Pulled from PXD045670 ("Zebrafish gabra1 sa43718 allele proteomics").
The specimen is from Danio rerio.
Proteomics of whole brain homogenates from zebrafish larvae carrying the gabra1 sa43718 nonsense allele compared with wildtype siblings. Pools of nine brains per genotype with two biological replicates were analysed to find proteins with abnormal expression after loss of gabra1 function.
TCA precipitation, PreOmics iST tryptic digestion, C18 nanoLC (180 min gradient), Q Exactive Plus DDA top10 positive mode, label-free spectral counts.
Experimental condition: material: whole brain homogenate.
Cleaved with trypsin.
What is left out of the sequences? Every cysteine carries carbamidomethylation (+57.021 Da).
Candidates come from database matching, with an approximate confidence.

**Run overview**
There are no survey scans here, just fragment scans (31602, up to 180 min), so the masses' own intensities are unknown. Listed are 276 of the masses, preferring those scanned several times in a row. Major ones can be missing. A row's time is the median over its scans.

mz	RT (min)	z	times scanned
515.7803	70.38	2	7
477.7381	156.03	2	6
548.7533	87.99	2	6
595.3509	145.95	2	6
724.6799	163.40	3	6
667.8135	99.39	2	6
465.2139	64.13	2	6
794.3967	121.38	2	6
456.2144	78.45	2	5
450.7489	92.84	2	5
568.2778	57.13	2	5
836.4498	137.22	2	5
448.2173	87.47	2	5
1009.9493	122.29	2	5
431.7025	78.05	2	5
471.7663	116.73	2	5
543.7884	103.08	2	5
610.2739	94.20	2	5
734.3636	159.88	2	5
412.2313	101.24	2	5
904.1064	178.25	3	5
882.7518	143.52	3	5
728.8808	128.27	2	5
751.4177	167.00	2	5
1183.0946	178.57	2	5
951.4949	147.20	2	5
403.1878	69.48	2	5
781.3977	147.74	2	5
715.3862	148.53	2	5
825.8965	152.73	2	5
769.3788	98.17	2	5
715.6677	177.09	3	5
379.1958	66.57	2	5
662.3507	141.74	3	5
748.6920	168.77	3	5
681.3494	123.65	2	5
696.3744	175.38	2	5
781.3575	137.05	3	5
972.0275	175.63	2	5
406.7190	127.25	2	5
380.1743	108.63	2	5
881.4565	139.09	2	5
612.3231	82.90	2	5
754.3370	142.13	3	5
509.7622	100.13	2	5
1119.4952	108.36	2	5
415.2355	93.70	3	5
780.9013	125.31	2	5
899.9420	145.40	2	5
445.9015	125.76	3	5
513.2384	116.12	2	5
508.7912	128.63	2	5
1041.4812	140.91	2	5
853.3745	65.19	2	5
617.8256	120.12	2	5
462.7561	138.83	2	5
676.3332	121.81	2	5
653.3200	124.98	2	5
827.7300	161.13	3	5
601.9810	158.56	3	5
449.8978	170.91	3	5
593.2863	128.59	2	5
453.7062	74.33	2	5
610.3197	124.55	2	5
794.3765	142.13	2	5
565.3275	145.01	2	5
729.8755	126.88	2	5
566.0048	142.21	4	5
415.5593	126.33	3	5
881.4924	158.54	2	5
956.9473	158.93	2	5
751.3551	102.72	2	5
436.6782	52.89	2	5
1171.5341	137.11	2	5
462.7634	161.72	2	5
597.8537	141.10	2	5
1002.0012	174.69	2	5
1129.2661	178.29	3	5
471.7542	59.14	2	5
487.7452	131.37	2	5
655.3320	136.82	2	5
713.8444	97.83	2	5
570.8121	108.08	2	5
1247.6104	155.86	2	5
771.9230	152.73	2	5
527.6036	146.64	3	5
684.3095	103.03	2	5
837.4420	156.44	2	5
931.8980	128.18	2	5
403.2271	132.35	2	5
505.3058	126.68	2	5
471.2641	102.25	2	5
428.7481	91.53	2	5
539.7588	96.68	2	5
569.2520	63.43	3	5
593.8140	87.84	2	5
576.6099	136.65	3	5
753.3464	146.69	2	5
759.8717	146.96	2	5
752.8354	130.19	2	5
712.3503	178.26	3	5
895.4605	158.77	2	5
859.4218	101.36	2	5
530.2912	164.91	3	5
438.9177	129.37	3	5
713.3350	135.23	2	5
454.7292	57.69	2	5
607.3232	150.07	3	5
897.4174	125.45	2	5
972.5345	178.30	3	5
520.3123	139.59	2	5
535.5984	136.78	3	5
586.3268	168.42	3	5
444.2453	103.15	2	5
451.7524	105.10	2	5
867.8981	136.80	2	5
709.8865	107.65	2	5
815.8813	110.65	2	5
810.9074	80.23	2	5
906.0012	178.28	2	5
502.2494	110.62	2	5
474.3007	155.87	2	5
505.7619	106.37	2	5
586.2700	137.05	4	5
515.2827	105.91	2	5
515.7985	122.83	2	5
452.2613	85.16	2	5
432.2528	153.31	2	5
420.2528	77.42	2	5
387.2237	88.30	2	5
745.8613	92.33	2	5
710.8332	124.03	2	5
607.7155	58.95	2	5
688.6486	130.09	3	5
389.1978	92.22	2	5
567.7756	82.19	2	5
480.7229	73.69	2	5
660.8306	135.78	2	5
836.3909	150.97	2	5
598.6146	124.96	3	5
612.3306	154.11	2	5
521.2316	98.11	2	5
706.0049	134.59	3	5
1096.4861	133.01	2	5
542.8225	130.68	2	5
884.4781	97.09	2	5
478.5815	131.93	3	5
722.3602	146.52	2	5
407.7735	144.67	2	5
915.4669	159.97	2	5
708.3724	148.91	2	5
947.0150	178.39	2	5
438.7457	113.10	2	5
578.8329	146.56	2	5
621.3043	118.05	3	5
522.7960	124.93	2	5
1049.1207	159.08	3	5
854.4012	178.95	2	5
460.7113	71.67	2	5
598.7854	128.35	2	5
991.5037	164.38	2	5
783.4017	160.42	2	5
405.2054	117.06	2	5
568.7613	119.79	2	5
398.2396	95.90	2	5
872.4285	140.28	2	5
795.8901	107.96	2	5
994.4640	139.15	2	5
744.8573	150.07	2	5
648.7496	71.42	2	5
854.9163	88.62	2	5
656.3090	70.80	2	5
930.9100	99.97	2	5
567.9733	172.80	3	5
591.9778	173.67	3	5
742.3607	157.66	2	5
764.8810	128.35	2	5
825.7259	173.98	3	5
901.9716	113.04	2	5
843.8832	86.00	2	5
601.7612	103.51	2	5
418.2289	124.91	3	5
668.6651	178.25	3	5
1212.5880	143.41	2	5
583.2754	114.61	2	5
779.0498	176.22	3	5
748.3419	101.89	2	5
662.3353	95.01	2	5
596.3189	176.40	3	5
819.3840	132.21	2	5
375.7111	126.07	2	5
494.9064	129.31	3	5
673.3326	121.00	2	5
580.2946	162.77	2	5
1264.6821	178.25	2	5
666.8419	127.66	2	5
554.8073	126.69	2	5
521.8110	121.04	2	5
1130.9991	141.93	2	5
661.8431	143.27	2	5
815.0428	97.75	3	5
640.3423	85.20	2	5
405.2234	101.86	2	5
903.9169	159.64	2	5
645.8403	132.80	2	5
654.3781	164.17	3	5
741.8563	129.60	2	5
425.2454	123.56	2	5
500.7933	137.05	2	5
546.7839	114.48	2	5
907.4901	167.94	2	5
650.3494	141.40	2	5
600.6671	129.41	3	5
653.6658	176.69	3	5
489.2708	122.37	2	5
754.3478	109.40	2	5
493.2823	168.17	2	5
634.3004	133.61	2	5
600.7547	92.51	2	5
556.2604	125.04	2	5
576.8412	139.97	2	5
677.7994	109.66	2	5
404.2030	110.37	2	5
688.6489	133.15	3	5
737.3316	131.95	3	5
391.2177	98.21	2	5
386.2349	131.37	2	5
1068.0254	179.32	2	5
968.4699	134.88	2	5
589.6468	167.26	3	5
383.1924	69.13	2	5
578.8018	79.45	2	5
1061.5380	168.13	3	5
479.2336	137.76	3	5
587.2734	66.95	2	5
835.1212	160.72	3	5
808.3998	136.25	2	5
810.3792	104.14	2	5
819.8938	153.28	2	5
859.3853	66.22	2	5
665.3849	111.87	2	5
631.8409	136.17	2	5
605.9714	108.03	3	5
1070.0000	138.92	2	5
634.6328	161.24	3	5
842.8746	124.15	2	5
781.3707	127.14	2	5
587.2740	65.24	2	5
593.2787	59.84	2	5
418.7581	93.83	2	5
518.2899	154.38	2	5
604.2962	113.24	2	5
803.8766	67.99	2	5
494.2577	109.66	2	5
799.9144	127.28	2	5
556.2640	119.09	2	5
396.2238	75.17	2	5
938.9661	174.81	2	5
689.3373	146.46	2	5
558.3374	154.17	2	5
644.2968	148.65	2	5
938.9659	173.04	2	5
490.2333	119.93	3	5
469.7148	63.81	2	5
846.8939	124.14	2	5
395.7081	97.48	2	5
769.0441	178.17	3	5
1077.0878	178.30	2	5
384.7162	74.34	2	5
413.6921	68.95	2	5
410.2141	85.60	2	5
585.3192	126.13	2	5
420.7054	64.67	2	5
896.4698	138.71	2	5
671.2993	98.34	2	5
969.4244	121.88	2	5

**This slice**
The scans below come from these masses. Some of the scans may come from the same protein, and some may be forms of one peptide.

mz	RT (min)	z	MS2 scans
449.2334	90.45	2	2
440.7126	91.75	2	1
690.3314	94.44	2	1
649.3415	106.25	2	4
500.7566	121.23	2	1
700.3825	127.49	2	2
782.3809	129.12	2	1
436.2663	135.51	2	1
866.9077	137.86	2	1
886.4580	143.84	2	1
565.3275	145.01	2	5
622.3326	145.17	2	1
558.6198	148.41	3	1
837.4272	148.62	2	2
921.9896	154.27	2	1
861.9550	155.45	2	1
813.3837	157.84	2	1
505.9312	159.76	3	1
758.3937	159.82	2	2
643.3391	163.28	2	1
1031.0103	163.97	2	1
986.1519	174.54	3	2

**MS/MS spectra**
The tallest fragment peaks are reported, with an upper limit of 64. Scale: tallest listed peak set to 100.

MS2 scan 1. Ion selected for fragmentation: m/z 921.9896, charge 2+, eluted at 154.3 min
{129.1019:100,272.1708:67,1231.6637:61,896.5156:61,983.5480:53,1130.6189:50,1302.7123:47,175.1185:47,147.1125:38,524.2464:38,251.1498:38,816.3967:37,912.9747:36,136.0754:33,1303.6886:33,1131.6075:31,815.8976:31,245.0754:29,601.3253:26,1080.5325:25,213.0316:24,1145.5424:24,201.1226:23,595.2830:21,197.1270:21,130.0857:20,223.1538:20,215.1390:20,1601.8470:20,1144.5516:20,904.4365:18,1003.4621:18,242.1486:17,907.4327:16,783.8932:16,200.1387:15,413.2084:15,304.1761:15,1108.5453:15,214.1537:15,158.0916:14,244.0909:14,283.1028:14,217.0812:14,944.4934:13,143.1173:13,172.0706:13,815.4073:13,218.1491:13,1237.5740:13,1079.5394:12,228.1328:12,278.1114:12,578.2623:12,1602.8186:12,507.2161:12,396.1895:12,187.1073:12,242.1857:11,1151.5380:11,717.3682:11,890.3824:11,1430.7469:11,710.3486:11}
First choice: QLGNQATFSPVVTVEPR
How sure: 0.99
Other possibilities: none
From: Ankyrin-1 (ank1b, A0A8M9PR23)
Peak assignments:
158.0916,y1-NH3
175.1185,y1
214.1537,a2
242.1486,b2
272.1708,y2
396.1895,b4-NH3
413.2084,b4
524.2464,b5-NH3
595.2830,b6-NH3
601.3253,y5
896.5156,y8
912.9747,prec-H2O^2+
983.5480,y9
1130.6189,y10
1231.6637,y11
1302.7123,y12
1430.7469,y13

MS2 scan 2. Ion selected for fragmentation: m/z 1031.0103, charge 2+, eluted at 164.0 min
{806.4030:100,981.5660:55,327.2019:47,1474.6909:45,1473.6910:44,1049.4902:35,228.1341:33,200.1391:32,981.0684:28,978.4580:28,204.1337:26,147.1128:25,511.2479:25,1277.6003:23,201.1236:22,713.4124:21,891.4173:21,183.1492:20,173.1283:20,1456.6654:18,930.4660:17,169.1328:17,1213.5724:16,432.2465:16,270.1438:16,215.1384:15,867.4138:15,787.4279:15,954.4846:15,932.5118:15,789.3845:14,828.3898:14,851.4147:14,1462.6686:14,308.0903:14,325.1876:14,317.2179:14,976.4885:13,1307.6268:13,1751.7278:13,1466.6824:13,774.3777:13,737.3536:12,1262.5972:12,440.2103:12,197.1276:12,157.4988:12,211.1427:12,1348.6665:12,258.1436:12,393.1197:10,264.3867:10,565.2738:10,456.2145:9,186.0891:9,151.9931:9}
First choice: SLSTPLNADIAGDPNYDLGK
How sure: 0.99
Other possibilities: none
From: Protocadherin-7b (pcdh7b, A0A0H2UKU4)
Peak assignments:
147.1128,y1
173.1283,a2
201.1236,b2
204.1337,y2
270.1438,b3-H2O
317.2179,y3
325.1876,internal PLN
432.2465,y4
511.2479,internal PLNAD
789.3845,y7-NH3
806.4030,y7
978.4580,y9
1049.4902,y10
1277.6003,y12
1462.6686,y14

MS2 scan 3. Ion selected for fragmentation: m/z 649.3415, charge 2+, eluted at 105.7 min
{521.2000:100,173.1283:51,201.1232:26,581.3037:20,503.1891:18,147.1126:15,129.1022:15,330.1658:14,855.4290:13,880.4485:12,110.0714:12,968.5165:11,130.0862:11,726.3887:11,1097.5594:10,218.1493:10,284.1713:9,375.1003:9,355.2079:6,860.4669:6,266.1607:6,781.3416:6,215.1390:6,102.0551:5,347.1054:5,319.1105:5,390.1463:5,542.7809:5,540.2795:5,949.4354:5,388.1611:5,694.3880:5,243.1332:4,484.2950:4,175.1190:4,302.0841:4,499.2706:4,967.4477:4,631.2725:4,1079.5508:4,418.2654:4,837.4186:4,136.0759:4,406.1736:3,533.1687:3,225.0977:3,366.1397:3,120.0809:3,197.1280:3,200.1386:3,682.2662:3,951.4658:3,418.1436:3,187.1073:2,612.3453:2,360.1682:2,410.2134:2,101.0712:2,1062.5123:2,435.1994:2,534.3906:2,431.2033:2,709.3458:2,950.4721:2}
First choice: SLELENQSLHK
How sure: 0.99
Other possibilities: none
From: Eukaryotic translation elongation factor 1 delta b (Guanine nucleotide exchange protein) isoform X2 (eef1db, A0A8M2B7V6)
Peak assignments:
101.0712,imm Q
102.0551,imm E
110.0714,imm H
129.1022,y1-H2O
130.0862,y1-NH3
147.1126,y1
173.1283,a2
201.1232,b2
266.1607,y2-H2O
284.1713,y2
330.1658,b3
540.2795,y9-H2O^2+
612.3453,y5
726.3887,y6
837.4186,y7-H2O
855.4290,y7
968.5165,y8
1079.5508,y9-H2O
1097.5594,y9

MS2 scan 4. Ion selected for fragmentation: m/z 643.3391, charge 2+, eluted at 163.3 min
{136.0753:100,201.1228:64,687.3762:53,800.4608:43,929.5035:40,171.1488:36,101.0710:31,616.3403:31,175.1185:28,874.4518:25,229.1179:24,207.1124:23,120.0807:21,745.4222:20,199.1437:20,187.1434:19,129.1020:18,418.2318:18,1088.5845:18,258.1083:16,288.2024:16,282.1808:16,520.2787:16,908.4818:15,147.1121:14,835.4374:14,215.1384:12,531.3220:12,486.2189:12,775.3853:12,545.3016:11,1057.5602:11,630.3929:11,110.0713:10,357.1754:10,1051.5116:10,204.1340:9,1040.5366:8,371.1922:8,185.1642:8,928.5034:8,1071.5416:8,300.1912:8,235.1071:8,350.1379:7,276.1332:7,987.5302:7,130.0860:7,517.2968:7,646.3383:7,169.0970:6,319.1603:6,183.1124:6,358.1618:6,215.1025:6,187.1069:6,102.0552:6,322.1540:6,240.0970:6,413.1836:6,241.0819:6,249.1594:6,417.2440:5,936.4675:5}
First choice: DLQELAAQELR
How sure: 0.99
Other possibilities: none
From: Ankyrin-1 (ank1b, A0A8M9PR23)
Peak assignments:
101.0710,imm Q
102.0552,imm E
175.1185,y1
201.1228,a2
229.1179,b2
288.2024,y2
357.1754,b3
371.1922,internal LQE
417.2440,y3
486.2189,b4
520.2787,y9-H2O^2+
545.3016,y4
616.3403,y5
687.3762,y6
800.4608,y7
929.5035,y8
1040.5366,y9-NH3
1057.5602,y9
Probably mixed in: VVTIVEEVVDGK, charge 2, m/z 643.86; its peaks: y1 147.1121, b2 199.1437, y2 204.1340, b3 300.1912, y3 319.1603, y4 418.2318, y5 517.2968, y6 646.3383, y7 775.3853, y8 874.4518, y9 987.5302, y10 1088.5845

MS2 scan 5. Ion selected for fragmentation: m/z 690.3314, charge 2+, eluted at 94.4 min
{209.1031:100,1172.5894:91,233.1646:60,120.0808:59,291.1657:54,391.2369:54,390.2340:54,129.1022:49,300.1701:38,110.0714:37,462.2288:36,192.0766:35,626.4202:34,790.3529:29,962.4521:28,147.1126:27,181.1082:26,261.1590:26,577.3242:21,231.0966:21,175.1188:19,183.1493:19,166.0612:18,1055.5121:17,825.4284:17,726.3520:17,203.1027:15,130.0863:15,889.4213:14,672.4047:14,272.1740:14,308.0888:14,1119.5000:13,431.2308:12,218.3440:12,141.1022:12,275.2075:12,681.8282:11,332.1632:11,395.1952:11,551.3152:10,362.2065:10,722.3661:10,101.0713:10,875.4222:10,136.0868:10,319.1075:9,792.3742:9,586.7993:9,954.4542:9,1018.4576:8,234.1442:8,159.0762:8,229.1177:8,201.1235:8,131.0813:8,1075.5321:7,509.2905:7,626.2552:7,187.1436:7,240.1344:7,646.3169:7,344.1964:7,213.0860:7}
First choice: FLTEVGNSHTM(ox)K
How sure: 0.90
Other possibilities: none
From: Dual E2 ubiquitin-conjugating enzyme/E3 ubiquitin-protein ligase BIRC6 isoform X1 (birc6, A0ACD6B748)
Peak assignments:
110.0714,imm H
120.0808,imm F
129.1022,y1-H2O
130.0863,y1-NH3
147.1126,y1
233.1646,a2
261.1590,b2
344.1964,b3-H2O
362.2065,b3
395.1952,y3
726.3520,y7-CH4SO
790.3529,y7
889.4213,y8
1018.4576,y9
1055.5121,y10-CH4SO
1119.5000,y10

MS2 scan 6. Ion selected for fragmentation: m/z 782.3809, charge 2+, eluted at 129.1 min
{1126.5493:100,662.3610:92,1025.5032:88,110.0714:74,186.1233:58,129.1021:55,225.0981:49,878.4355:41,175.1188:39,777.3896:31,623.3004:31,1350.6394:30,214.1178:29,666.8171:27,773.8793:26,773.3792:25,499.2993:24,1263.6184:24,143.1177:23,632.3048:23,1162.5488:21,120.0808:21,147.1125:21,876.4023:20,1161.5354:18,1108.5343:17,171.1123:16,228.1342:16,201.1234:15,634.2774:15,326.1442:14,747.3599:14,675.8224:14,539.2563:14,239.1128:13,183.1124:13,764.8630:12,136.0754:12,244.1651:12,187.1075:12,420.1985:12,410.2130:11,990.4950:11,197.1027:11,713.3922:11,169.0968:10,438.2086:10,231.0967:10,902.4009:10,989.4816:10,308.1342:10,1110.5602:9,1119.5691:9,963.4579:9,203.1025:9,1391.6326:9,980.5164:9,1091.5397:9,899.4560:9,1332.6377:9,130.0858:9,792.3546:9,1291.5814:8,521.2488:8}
First choice: NVSHTFTDYGPGLR
How sure: 0.99
Other possibilities: none
From: F-box only protein 2 (fbxo2, B0BLX4)
Peak assignments:
110.0714,imm H
120.0808,imm F
136.0754,imm Y
143.1177,internal GL-CO
169.0968,internal VS-H2O
171.1123,internal GL
175.1188,y1
186.1233,a2
187.1075,internal VS
197.1027,internal SH-CO
214.1178,b2
225.0981,internal SH
239.1128,internal HT
308.1342,internal SHT-H2O
326.1442,internal SHT
410.2130,a4
420.1985,b4-H2O
438.2086,b4
499.2993,y5
521.2488,b5-H2O
539.2563,b5
623.3004,y11-H2O^2+
632.3048,y11^2+
662.3610,y6
666.8171,y12-H2O^2+
675.8224,y12^2+
773.3792,prec-H2O^2+
773.8793,prec-H2O^2+ M+1
777.3896,y7
878.4355,y8
902.4009,b8
1025.5032,y9
1108.5343,y10-H2O
1126.5493,y10
1263.6184,y11
1332.6377,y12-H2O
1350.6394,y12

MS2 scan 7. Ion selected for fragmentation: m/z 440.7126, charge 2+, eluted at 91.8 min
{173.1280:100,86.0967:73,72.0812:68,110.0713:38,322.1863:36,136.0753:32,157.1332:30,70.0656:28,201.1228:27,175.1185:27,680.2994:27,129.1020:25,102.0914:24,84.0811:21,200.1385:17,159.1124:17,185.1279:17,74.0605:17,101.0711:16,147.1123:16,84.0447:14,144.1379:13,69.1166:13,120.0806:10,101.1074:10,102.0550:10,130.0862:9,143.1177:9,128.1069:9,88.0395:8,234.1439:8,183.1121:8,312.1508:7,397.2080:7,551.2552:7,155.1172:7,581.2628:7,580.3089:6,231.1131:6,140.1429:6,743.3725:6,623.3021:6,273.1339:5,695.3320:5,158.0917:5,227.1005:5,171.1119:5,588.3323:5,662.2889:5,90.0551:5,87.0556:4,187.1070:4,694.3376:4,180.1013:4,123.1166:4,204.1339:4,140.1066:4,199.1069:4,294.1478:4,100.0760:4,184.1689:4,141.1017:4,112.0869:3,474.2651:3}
First choice: TVENDFR
How sure: 0.99
Other possibilities: none
From: Aggrecan core protein isoform X1 (acana, A0AC58G0T4)
Peak assignments:
72.0812,imm V
74.0605,a1
84.0447,imm E-H2O
87.0556,imm N
88.0395,imm D
102.0550,imm E
112.0869,imm R-NH3
120.0806,imm F
158.0917,y1-NH3
173.1280,a2
175.1185,y1
183.1121,b2-H2O
201.1228,b2
312.1508,b3-H2O
322.1863,y2
551.2552,y4
662.2889,y5-H2O
680.2994,y5

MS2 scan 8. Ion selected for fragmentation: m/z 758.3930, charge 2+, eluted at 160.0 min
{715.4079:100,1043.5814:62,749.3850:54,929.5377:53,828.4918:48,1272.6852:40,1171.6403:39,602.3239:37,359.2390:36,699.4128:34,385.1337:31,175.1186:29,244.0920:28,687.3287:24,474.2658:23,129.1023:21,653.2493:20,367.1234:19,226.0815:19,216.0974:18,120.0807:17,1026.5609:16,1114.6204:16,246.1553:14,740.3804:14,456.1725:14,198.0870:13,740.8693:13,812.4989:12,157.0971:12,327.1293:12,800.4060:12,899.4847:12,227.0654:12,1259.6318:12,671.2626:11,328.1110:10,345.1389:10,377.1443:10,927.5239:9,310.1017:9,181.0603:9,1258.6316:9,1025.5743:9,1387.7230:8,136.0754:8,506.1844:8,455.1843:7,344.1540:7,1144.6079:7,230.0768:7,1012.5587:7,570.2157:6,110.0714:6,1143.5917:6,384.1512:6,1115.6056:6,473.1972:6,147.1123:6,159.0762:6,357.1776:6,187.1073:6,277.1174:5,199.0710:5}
First choice: QDTGANTILQDIAR
How sure: 0.99
Other possibilities: none
From: Eukaryotic translation elongation factor 1 delta b (Guanine nucleotide exchange protein) isoform X2 (eef1db, A0A8M2B7V6)
Peak assignments:
159.0762,internal TG
175.1186,y1
216.0974,a2
226.0815,b2-H2O
227.0654,b2-NH3
244.0920,b2
246.1553,y2
327.1293,b3-H2O
328.1110,b3-NH3
344.1540,internal TGAN
345.1389,b3
357.1776,internal LQD
359.2390,y3
384.1512,b4-H2O
385.1337,b4-NH3
455.1843,b5-H2O
456.1725,b5-NH3
473.1972,b5
474.2658,y4
570.2157,b6-NH3
602.3239,y5
671.2626,b7-NH3
715.4079,y6
749.3850,prec-H2O^2+
828.4918,y7
929.5377,y8
1025.5743,y9-H2O
1026.5609,y9-NH3
1043.5814,y9
1114.6204,y10
1171.6403,y11
1272.6852,y12
1387.7230,y13

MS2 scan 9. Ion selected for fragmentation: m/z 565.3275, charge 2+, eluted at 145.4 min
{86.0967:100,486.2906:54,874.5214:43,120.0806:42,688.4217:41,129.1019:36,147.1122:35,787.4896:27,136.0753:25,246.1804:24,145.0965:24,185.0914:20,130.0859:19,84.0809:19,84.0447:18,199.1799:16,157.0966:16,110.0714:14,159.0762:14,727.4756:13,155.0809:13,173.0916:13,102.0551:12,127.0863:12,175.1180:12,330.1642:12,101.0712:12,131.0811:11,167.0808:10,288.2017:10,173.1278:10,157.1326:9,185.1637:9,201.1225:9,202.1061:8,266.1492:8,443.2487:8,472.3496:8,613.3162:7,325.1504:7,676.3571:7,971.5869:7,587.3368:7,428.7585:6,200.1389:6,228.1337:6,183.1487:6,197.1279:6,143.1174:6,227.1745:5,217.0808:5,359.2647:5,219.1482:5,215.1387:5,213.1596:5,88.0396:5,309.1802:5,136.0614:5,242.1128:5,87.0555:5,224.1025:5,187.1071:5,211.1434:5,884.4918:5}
First choice: TGPSVSELIVK
How sure: 0.99
Other possibilities: none
From: Histone H1 (zgc:110425, Q503M9)
Peak assignments:
84.0447,imm E-H2O
84.0809,imm K-NH3
86.0967,imm L/I
102.0551,imm E
127.0863,internal GP-CO
129.1019,y1-H2O
130.0859,y1-NH3
131.0811,a2
147.1122,y1
155.0809,internal GP
157.0966,internal PS-CO
159.0762,b2
167.0808,internal PS-H2O
185.0914,internal PS
185.1637,internal IV-CO
187.1071,internal SV
199.1799,internal LI-CO
213.1596,internal IV
217.0808,internal SE
224.1025,internal GPS-H2O
227.1745,internal LI
228.1337,a3
242.1128,internal GPS
246.1804,y2
325.1504,b4-H2O
330.1642,internal SEL
359.2647,y3
428.7585,y8-H2O^2+
443.2487,internal SELI
472.3496,y4
486.2906,y9^2+
613.3162,internal PSVSEL
688.4217,y6
787.4896,y7
874.5214,y8

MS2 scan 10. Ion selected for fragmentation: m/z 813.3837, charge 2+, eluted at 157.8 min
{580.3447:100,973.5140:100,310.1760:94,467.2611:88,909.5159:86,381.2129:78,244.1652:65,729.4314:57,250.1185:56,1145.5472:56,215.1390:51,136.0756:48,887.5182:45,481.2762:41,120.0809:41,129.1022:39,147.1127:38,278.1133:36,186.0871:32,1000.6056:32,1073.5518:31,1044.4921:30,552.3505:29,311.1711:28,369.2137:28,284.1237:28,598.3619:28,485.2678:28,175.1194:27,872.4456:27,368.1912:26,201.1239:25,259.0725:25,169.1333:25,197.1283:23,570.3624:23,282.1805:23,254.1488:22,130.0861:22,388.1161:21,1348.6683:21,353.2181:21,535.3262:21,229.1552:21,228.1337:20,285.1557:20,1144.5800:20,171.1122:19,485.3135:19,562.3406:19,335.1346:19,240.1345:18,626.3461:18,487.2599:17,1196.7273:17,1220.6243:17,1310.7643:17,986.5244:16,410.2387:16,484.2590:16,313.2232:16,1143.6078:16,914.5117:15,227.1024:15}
First choice: NYGFDDGQPCLIVK
How sure: 0.90
Other possibilities: none
From: Sodium/potassium-transporting ATPase subunit beta (atp1b1a, Q6NYH5)
Peak assignments:
120.0809,imm F
129.1022,y1-H2O
130.0861,y1-NH3
136.0756,imm Y
147.1127,y1
229.1552,y2-NH3
250.1185,a2
278.1133,b2
335.1346,b3
729.4314,y6
914.5117,y8

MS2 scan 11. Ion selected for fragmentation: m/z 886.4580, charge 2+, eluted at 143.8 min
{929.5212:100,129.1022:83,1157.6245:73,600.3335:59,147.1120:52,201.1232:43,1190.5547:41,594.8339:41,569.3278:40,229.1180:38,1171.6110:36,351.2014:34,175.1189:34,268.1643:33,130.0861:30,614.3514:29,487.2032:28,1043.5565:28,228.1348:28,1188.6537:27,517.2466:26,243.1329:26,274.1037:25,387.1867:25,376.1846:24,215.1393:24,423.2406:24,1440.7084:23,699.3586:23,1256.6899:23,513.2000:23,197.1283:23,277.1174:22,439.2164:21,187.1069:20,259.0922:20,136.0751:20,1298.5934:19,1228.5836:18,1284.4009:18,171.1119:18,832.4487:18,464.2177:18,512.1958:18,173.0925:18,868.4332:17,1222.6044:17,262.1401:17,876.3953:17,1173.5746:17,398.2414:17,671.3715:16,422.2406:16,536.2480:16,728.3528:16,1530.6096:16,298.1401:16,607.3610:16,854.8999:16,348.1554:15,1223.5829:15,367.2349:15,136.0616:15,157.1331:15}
First choice: DLEELGANPPHSLGPPK as its M+1 isotope
How sure: 0.99
Other possibilities: none
From: Dual E2 ubiquitin-conjugating enzyme/E3 ubiquitin-protein ligase BIRC6 isoform X1 (birc6, A0ACD6B748)
Peak assignments:
129.1022,y1-H2O
130.0861,y1-NH3
147.1120,y1
201.1232,a2
229.1180,b2
268.1643,internal LGP
398.2414,y4
487.2032,b4
728.3528,b7
929.5212,y9
1043.5565,y10
1171.6110,y12
1173.5746,b11

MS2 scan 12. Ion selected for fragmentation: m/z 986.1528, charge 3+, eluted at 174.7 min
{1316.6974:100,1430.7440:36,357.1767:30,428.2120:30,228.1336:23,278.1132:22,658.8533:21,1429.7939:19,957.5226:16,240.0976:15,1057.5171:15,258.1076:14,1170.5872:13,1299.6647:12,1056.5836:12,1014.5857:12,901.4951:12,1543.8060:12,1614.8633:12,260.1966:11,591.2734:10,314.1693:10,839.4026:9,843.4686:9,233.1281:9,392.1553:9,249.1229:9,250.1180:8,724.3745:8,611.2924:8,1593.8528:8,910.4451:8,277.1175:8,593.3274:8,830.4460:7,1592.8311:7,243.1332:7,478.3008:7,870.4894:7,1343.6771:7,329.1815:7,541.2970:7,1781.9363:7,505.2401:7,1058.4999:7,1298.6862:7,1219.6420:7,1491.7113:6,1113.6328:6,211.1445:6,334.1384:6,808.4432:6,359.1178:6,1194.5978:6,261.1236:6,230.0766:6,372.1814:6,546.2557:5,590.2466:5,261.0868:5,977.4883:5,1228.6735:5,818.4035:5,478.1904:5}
First choice: AEINYNINDESTYLPYVNHIDAFLK
How sure: 0.99
Other possibilities: none
From: Sodium/potassium-transporting ATPase subunit beta (atp1b1a, Q6NYH5)
Peak assignments:
260.1966,y2
314.1693,b3
334.1384,internal DAF
357.1767,internal EIN
359.1178,internal NDE
392.1553,internal NYN
428.2120,b4
478.3008,y4
505.2401,internal INYN
591.2734,b5
593.3274,y5
611.2924,internal PYVNH
658.8533,y11^2+
724.3745,internal PYVNHI
818.4035,b7
843.4686,y7
957.5226,y8
1056.5836,y9
1219.6420,y10
1298.6862,y11-H2O
1299.6647,y11-NH3
1316.6974,y11
1429.7939,y12
1592.8311,y13

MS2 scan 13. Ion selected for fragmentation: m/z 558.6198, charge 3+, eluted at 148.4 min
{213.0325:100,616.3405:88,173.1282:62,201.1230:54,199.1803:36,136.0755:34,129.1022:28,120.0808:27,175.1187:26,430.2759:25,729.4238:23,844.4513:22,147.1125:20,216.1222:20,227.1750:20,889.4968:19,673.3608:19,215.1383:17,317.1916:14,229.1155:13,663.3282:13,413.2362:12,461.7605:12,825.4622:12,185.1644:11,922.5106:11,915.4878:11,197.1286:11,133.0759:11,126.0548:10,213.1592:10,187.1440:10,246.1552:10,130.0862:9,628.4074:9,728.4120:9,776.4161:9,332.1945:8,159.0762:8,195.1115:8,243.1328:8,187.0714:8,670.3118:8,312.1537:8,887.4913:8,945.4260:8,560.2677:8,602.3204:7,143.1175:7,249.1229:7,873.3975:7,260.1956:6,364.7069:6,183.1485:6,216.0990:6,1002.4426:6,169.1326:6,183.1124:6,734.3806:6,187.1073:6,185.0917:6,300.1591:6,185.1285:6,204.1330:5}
First choice: SLAGSAGGSAADIGELAAR
How sure: 0.99
Other possibilities: none
From: Eukaryotic translation elongation factor 1 delta b (Guanine nucleotide exchange protein) isoform X2 (eef1db, A0A8M2B7V6)
Peak assignments:
173.1282,a2
175.1187,y1
183.1124,b2-H2O
201.1230,b2
216.0990,internal AGS
246.1552,y2
300.1591,y6-NH3^2+
317.1916,y3
413.2362,internal IGEL
430.2759,y4
616.3405,y6
670.3118,b9-H2O
729.4238,y7
844.4513,y8
915.4878,y9
945.4260,b12

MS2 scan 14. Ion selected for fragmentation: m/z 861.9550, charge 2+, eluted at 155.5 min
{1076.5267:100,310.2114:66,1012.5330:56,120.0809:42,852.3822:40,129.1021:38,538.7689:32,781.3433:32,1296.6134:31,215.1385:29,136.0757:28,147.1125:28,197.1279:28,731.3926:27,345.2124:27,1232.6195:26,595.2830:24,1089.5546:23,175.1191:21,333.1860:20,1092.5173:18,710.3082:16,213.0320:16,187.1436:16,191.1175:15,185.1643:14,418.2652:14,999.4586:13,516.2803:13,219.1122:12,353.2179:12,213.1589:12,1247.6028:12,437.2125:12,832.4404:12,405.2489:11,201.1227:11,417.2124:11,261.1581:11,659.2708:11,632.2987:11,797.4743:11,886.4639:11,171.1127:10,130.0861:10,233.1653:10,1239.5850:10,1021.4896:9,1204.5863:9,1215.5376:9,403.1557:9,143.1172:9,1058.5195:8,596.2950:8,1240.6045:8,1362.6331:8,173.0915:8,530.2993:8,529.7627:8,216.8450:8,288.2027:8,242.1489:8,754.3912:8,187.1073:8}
First choice: ITLVGYPM(ox)TPTDASIK
How sure: 0.99
Other possibilities: none
From: Aggrecan core protein isoform X1 (acana, A0AC58G0T4)
Peak assignments:
129.1021,y1-H2O
130.0861,y1-NH3
136.0757,imm Y
147.1125,y1
187.1436,a2
197.1279,b2-H2O
215.1385,b2
310.2114,b3-H2O
417.2124,internal VGYP
418.2652,y4
529.7627,y10-H2O^2+
538.7689,y10^2+
659.2708,internal PM(ox)TPTD
731.3926,y7
832.4404,y8
1012.5330,y10-CH4SO
1058.5195,y10-H2O
1076.5267,y10
1089.5546,b10
1232.6195,y12-CH4SO
1239.5850,y11
1296.6134,y12

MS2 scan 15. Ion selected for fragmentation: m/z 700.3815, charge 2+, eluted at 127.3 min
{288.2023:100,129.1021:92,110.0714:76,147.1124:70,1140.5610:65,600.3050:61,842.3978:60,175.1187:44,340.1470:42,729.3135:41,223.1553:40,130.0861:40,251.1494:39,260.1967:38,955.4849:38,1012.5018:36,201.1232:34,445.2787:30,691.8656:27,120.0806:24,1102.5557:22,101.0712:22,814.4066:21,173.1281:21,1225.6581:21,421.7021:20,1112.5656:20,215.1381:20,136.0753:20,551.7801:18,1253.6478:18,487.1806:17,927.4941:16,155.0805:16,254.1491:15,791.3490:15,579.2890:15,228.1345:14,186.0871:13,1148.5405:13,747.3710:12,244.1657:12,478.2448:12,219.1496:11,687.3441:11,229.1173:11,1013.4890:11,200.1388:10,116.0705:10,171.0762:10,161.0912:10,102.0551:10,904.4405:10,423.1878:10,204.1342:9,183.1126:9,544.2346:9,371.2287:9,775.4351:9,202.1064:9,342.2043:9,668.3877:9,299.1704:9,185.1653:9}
First choice: REEEANLLGQIK
How sure: 0.99
Other possibilities: none
From: Sodium/potassium-transporting ATPase subunit beta (atp1b1a, Q6NYH5)
Peak assignments:
101.0712,imm Q
102.0551,imm E
129.1021,y1-H2O
130.0861,y1-NH3
147.1124,y1
260.1967,y2
299.1704,internal ANL
371.2287,y3-NH3
421.7021,b7^2+
445.2787,y4
478.2448,b8^2+
544.2346,b4
691.8656,prec-NH3^2+
729.3135,b6
814.4066,a7
842.3978,b7
955.4849,b8
1012.5018,b9
1112.5656,a10
1140.5610,b10
1225.6581,a11
1253.6478,b11

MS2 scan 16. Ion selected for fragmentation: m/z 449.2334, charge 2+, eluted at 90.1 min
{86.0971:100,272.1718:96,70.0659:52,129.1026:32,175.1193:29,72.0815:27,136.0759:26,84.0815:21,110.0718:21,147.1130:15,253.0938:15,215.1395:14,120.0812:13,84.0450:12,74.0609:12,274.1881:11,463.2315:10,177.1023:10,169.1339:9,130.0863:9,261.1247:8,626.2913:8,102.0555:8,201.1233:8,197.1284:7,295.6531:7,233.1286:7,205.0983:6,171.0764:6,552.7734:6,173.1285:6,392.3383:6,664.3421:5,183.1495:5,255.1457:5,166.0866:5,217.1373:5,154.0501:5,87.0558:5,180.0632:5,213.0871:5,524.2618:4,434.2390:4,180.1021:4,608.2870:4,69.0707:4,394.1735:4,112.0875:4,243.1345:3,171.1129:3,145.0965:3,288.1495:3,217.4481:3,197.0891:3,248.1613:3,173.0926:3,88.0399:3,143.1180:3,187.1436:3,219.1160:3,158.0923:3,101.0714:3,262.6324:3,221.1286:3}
First choice: YPIHDPR
How sure: 0.80
Other possibilities: none
From: Aggrecan core protein isoform X1 (acana, A0AC58G0T4), if the peptide is right
Peak assignments:
70.0659,imm P
86.0971,imm L/I
88.0399,imm D
110.0718,imm H
112.0875,imm R-NH3
136.0759,imm Y
158.0923,y1-NH3
175.1193,y1
213.0871,internal DP
233.1286,a2
253.0938,internal HD
255.1457,y2-NH3
261.1247,b2
262.6324,y4^2+
272.1718,y2
463.2315,internal PIHD
524.2618,y4
608.2870,b5-H2O
626.2913,b5

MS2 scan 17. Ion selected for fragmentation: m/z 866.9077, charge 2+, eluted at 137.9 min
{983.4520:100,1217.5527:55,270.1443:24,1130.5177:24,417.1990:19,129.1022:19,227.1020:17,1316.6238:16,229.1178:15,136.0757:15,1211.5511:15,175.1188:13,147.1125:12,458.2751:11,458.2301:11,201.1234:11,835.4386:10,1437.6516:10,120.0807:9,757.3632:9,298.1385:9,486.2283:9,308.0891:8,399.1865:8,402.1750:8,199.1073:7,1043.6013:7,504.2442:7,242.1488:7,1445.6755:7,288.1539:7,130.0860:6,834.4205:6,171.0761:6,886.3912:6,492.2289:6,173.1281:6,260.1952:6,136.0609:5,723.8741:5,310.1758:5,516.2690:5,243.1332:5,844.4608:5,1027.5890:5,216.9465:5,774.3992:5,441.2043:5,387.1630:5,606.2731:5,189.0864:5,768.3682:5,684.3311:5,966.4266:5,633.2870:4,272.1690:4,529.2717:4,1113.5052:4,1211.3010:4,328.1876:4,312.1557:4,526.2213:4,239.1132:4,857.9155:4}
First choice: STVEVSFPENNAPGER
How sure: 0.99
Other possibilities: none
From: Protocadherin-7b (pcdh7b, A0A0H2UKU4)
Peak assignments:
120.0807,imm F
171.0761,b2-H2O
173.1281,internal TV-CO
175.1188,y1
189.0864,b2
199.1073,internal PE-CO
201.1234,internal TV
227.1020,internal PE
229.1178,internal VE
270.1443,b3-H2O
288.1539,b3
310.1758,internal VEV-H2O
328.1876,internal VEV
399.1865,b4-H2O
417.1990,b4
441.2043,y4-NH3
458.2301,y4
492.2289,y9^2+
516.2690,b5
526.2213,internal PENNA
529.2717,y5
757.3632,y7
857.9155,prec-H2O^2+
886.3912,y8
966.4266,y9-NH3
983.4520,y9
1113.5052,y10-NH3
1130.5177,y10
1217.5527,y11
1316.6238,y12
1445.6755,y13

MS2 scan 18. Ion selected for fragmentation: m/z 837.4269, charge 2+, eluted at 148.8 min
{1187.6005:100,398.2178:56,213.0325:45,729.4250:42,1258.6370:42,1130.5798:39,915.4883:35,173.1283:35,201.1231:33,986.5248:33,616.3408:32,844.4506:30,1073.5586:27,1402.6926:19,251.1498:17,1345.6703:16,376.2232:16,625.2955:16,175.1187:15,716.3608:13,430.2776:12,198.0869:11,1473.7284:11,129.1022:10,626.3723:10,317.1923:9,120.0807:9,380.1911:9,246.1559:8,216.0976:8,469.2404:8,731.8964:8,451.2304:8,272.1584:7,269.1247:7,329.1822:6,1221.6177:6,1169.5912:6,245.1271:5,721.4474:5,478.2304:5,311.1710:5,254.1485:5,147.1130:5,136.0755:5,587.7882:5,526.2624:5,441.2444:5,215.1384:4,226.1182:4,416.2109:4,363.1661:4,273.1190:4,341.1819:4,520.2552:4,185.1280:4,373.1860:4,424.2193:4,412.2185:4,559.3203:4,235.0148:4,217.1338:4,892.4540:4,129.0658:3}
Same neutral mass as scan 13, in a different charge state and at about the same time. Recurring here: that scan's y1, y2, y3, y4, y6, y7, y8 and y9.
First choice: SLAGSAGGSAADIGELAAR
How sure: 0.99
Other possibilities: none
From: Eukaryotic translation elongation factor 1 delta b (Guanine nucleotide exchange protein) isoform X2 (eef1db, A0A8M2B7V6)
Peak assignments:
129.0658,internal AG
173.1283,a2
175.1187,y1
185.1280,internal LA
198.0869,internal AGS-H2O
201.1231,b2
216.0976,internal AGS
246.1559,y2
254.1485,b3-H2O
272.1584,b3
273.1190,internal GSAG
311.1710,b4-H2O
317.1923,y3
329.1822,b4
416.2109,b5
430.2776,y4
469.2404,b6-H2O
526.2624,b7-H2O
559.3203,y5
616.3408,y6
729.4250,y7
844.4506,y8
915.4883,y9
986.5248,y10
1073.5586,y11
1130.5798,y12
1169.5912,y13-H2O
1187.6005,y13
1258.6370,y14
1345.6703,y15
1402.6926,y16
1473.7284,y17

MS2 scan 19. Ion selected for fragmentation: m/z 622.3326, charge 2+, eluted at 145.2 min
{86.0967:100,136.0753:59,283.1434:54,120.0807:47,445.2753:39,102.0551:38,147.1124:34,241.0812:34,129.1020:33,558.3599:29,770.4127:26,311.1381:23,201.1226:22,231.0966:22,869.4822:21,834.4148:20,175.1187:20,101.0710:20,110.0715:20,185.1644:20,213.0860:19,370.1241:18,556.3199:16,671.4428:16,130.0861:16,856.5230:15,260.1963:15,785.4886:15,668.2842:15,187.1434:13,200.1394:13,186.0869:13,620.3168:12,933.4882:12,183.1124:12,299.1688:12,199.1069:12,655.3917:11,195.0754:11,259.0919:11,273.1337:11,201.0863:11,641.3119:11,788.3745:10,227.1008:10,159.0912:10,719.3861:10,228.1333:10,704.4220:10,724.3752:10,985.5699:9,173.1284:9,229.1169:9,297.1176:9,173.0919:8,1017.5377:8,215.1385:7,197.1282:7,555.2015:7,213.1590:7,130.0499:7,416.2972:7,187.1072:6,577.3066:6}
Relative to scan 15, this peptide measures about 156.10 Da lighter. The peaks in common include scan 15's y1, y2 and y4.
First choice: EEEANLLGQIK
How sure: 0.99
Other possibilities: none
From: Sodium/potassium-transporting ATPase subunit beta (atp1b1a, Q6NYH5)
Peak assignments:
86.0967,imm L/I
101.0710,imm Q
102.0551,a1
129.1020,y1-H2O
130.0861,y1-NH3
147.1124,y1
231.0966,a2
241.0812,b2-H2O
259.0919,b2
260.1963,y2
299.1688,internal ANL
370.1241,b3-H2O
445.2753,y4
555.2015,b5-H2O
558.3599,y5
668.2842,b6-H2O
671.4428,y6
785.4886,y7
856.5230,y8
985.5699,y9

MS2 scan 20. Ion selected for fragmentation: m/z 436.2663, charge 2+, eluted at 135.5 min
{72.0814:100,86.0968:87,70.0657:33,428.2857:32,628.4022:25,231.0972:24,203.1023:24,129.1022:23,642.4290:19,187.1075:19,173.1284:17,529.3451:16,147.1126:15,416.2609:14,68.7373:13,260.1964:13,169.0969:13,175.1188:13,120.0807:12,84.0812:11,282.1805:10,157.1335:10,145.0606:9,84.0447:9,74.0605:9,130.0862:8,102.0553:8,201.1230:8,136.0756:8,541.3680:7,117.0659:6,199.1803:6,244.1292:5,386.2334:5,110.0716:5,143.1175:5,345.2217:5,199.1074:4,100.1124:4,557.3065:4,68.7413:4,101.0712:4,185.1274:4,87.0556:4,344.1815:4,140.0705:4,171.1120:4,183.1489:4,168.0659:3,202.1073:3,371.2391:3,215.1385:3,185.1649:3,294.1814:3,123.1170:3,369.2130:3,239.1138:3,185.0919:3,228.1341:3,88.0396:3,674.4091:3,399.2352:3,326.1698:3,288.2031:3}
First choice: SGVSLPALK
How sure: 0.99
Other possibilities: none
From: Histone H1 (zgc:110425, Q503M9)
Peak assignments:
70.0657,imm P
72.0814,imm V
84.0812,imm K-NH3
86.0968,imm L/I
117.0659,a2
129.1022,y1-H2O
130.0862,y1-NH3
145.0606,b2
147.1126,y1
157.1335,internal AL-CO
169.0969,internal PA
173.1284,internal SL-CO
185.1274,internal AL
187.1075,internal VS
201.1230,internal SL
244.1292,b3
260.1964,y2
282.1805,internal LPA
369.2130,internal SLPA
428.2857,y4
541.3680,y5
628.4022,y6

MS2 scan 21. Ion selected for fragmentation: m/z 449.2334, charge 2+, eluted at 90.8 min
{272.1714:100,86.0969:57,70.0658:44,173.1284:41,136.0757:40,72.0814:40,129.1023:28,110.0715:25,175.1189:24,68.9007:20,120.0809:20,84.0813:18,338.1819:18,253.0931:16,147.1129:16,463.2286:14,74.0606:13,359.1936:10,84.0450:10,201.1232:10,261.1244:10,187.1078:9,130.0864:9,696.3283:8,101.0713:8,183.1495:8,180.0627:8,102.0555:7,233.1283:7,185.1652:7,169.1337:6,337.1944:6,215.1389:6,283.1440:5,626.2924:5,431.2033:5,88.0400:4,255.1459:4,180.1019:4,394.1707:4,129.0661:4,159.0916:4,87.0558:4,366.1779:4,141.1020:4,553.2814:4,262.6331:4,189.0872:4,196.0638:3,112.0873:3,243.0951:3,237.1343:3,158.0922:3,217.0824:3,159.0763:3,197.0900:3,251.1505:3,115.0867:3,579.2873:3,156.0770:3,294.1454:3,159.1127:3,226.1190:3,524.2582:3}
First choice: YPIHDPR
How sure: 0.90
Other possibilities: none
From: Aggrecan core protein isoform X1 (acana, A0AC58G0T4)
Peak assignments:
70.0658,imm P
86.0969,imm L/I
88.0400,imm D
110.0715,imm H
112.0873,imm R-NH3
136.0757,imm Y
158.0922,y1-NH3
175.1189,y1
233.1283,a2
251.1505,internal IH
253.0931,internal HD
255.1459,y2-NH3
261.1244,b2
262.6331,y4^2+
272.1714,y2
366.1779,internal IHD
463.2286,internal PIHD
524.2582,y4
626.2924,b5

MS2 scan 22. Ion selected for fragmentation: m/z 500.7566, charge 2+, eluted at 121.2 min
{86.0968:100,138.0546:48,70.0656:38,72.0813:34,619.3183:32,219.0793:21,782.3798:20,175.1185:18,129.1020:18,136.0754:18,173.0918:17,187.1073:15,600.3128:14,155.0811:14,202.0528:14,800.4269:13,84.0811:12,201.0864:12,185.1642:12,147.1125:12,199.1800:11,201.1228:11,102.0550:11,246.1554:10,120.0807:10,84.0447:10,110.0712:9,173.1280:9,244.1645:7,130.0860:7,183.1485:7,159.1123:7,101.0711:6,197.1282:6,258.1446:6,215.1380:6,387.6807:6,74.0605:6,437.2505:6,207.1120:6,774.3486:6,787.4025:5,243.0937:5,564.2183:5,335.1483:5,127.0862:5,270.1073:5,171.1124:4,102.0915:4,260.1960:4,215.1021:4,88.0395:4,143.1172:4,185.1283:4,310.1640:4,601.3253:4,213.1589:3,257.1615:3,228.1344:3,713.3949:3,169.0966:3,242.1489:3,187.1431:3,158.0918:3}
First choice: AESLYYVR
How sure: 0.99
Other possibilities: none
From: Eukaryotic translation elongation factor 1 delta b (Guanine nucleotide exchange protein) isoform X2 (eef1db, A0A8M2B7V6)
Peak assignments:
72.0813,imm V
84.0447,imm E-H2O
86.0968,imm L/I
102.0550,imm E
136.0754,imm Y
158.0918,y1-NH3
173.0918,a2
175.1185,y1
201.0864,b2
257.1615,y2-NH3
270.1073,b3-H2O
437.2505,y3
600.3128,y4
713.3949,y5
800.4269,y6

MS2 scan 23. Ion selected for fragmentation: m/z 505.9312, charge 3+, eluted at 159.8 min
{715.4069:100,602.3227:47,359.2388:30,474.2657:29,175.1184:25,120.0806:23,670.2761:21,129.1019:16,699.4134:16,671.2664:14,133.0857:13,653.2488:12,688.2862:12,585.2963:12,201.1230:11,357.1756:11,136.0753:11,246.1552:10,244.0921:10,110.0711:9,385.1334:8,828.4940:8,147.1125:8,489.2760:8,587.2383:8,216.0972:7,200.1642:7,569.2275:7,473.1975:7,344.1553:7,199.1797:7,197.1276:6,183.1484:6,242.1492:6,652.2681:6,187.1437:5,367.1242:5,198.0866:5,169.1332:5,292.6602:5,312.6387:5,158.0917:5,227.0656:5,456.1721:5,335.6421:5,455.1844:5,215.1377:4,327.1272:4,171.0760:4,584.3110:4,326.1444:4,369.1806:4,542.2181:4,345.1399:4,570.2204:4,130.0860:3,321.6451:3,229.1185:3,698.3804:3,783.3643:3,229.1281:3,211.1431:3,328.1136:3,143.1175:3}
Same neutral mass as scan 8, at another charge and at about the same time. Recurring here: that scan's b5, y1, y2, y3, y4, y5, y6 and y7.
First choice: QDTGANTILQDIAR
How sure: 0.99
Other possibilities: none
From: Eukaryotic translation elongation factor 1 delta b (Guanine nucleotide exchange protein) isoform X2 (eef1db, A0A8M2B7V6)
Peak assignments:
158.0917,y1-NH3
175.1184,y1
187.1437,internal TI-CO
197.1276,internal TI-H2O
201.1230,internal DI-CO
215.1377,internal TI
216.0972,a2
227.0656,b2-NH3
229.1185,internal DI
229.1281,y2-NH3
242.1492,internal LQ
244.0921,b2
246.1552,y2
292.6602,y5-H2O^2+
327.1272,b3-H2O
328.1136,b3-NH3
344.1553,internal TGAN
345.1399,b3
357.1756,internal LQD
359.2388,y3
385.1334,b4-NH3
455.1844,b5-H2O
456.1721,b5-NH3
473.1975,b5
474.2657,y4
569.2275,b6-H2O
584.3110,y5-H2O
585.2963,y5-NH3
587.2383,b6
602.3227,y5
670.2761,b7-H2O
671.2664,b7-NH3
688.2862,b7
698.3804,y6-NH3
715.4069,y6
783.3643,b8-H2O
828.4940,y7

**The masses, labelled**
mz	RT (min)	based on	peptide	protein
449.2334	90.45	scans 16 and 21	YPIHDPR	acana
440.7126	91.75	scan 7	TVENDFR	acana
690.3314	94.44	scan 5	FLTEVGNSHTM(ox)K	birc6
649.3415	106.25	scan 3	SLELENQSLHK	eef1db
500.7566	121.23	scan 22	AESLYYVR	eef1db
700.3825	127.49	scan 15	REEEANLLGQIK	atp1b1a
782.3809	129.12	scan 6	NVSHTFTDYGPGLR	fbxo2
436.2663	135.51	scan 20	SGVSLPALK	Histone H1 (Q503M9)
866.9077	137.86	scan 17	STVEVSFPENNAPGER	pcdh7b
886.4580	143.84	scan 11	DLEELGANPPHSLGPPK as its M+1 isotope	birc6
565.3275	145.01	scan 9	TGPSVSELIVK	Histone H1 (Q503M9)
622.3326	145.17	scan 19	EEEANLLGQIK	atp1b1a
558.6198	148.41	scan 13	SLAGSAGGSAADIGELAAR	eef1db
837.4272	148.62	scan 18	SLAGSAGGSAADIGELAAR	eef1db
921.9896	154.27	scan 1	QLGNQATFSPVVTVEPR	ank1b
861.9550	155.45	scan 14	ITLVGYPM(ox)TPTDASIK	acana
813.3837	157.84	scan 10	NYGFDDGQPCLIVK	atp1b1a
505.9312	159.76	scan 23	QDTGANTILQDIAR	eef1db
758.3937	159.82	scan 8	QDTGANTILQDIAR	eef1db
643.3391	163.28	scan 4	DLQELAAQELR	ank1b
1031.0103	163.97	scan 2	SLSTPLNADIAGDPNYDLGK	pcdh7b
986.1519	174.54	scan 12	AEINYNINDESTYLPYVNHIDAFLK	atp1b1a

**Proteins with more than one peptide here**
- Scans 1 and 4: 2 peptides of Ankyrin-1 (ank1b, A0A8M9PR23). These scans cover residues 13-23 and 1203-1219 of its 1963 residues.
- Scans 2 and 17: 2 peptides of Protocadherin-7b (pcdh7b, A0A0H2UKU4). These scans cover residues 509-524 and 827-846 of its 1242 residues.
- Scans 3, 8, 13, 18, 22 and 23: 4 peptides of Eukaryotic translation elongation factor 1 delta b (Guanine nucleotide exchange protein) isoform X2 (eef1db, A0A8M2B7V6). These scans cover residues 53-60, 318-331, 339-357 and 360-370 of its 554 residues.
- Scans 5 and 11: 2 peptides of Dual E2 ubiquitin-conjugating enzyme/E3 ubiquitin-protein ligase BIRC6 isoform X1 (birc6, A0ACD6B748). These scans cover residues 496-512 and 3739-3750 of its 4929 residues.
- Scans 7, 14 and 21: 3 peptides of Aggrecan core protein isoform X1 (acana, A0AC58G0T4). These scans cover residues 106-121, 213-219 and 1400-1406 of its 1547 residues. Scan 16 may belong here too.
- Scans 9 and 20: 2 peptides of Histone H1 (zgc:110425, Q503M9). These scans cover residues 21-31 and 40-48 of its 195 residues.
- Scans 10, 12, 15 and 19: 4 peptides of Sodium/potassium-transporting ATPase subunit beta (atp1b1a, Q6NYH5). These scans cover residues 85-109, 168-181 and 220-231 of its 306 residues.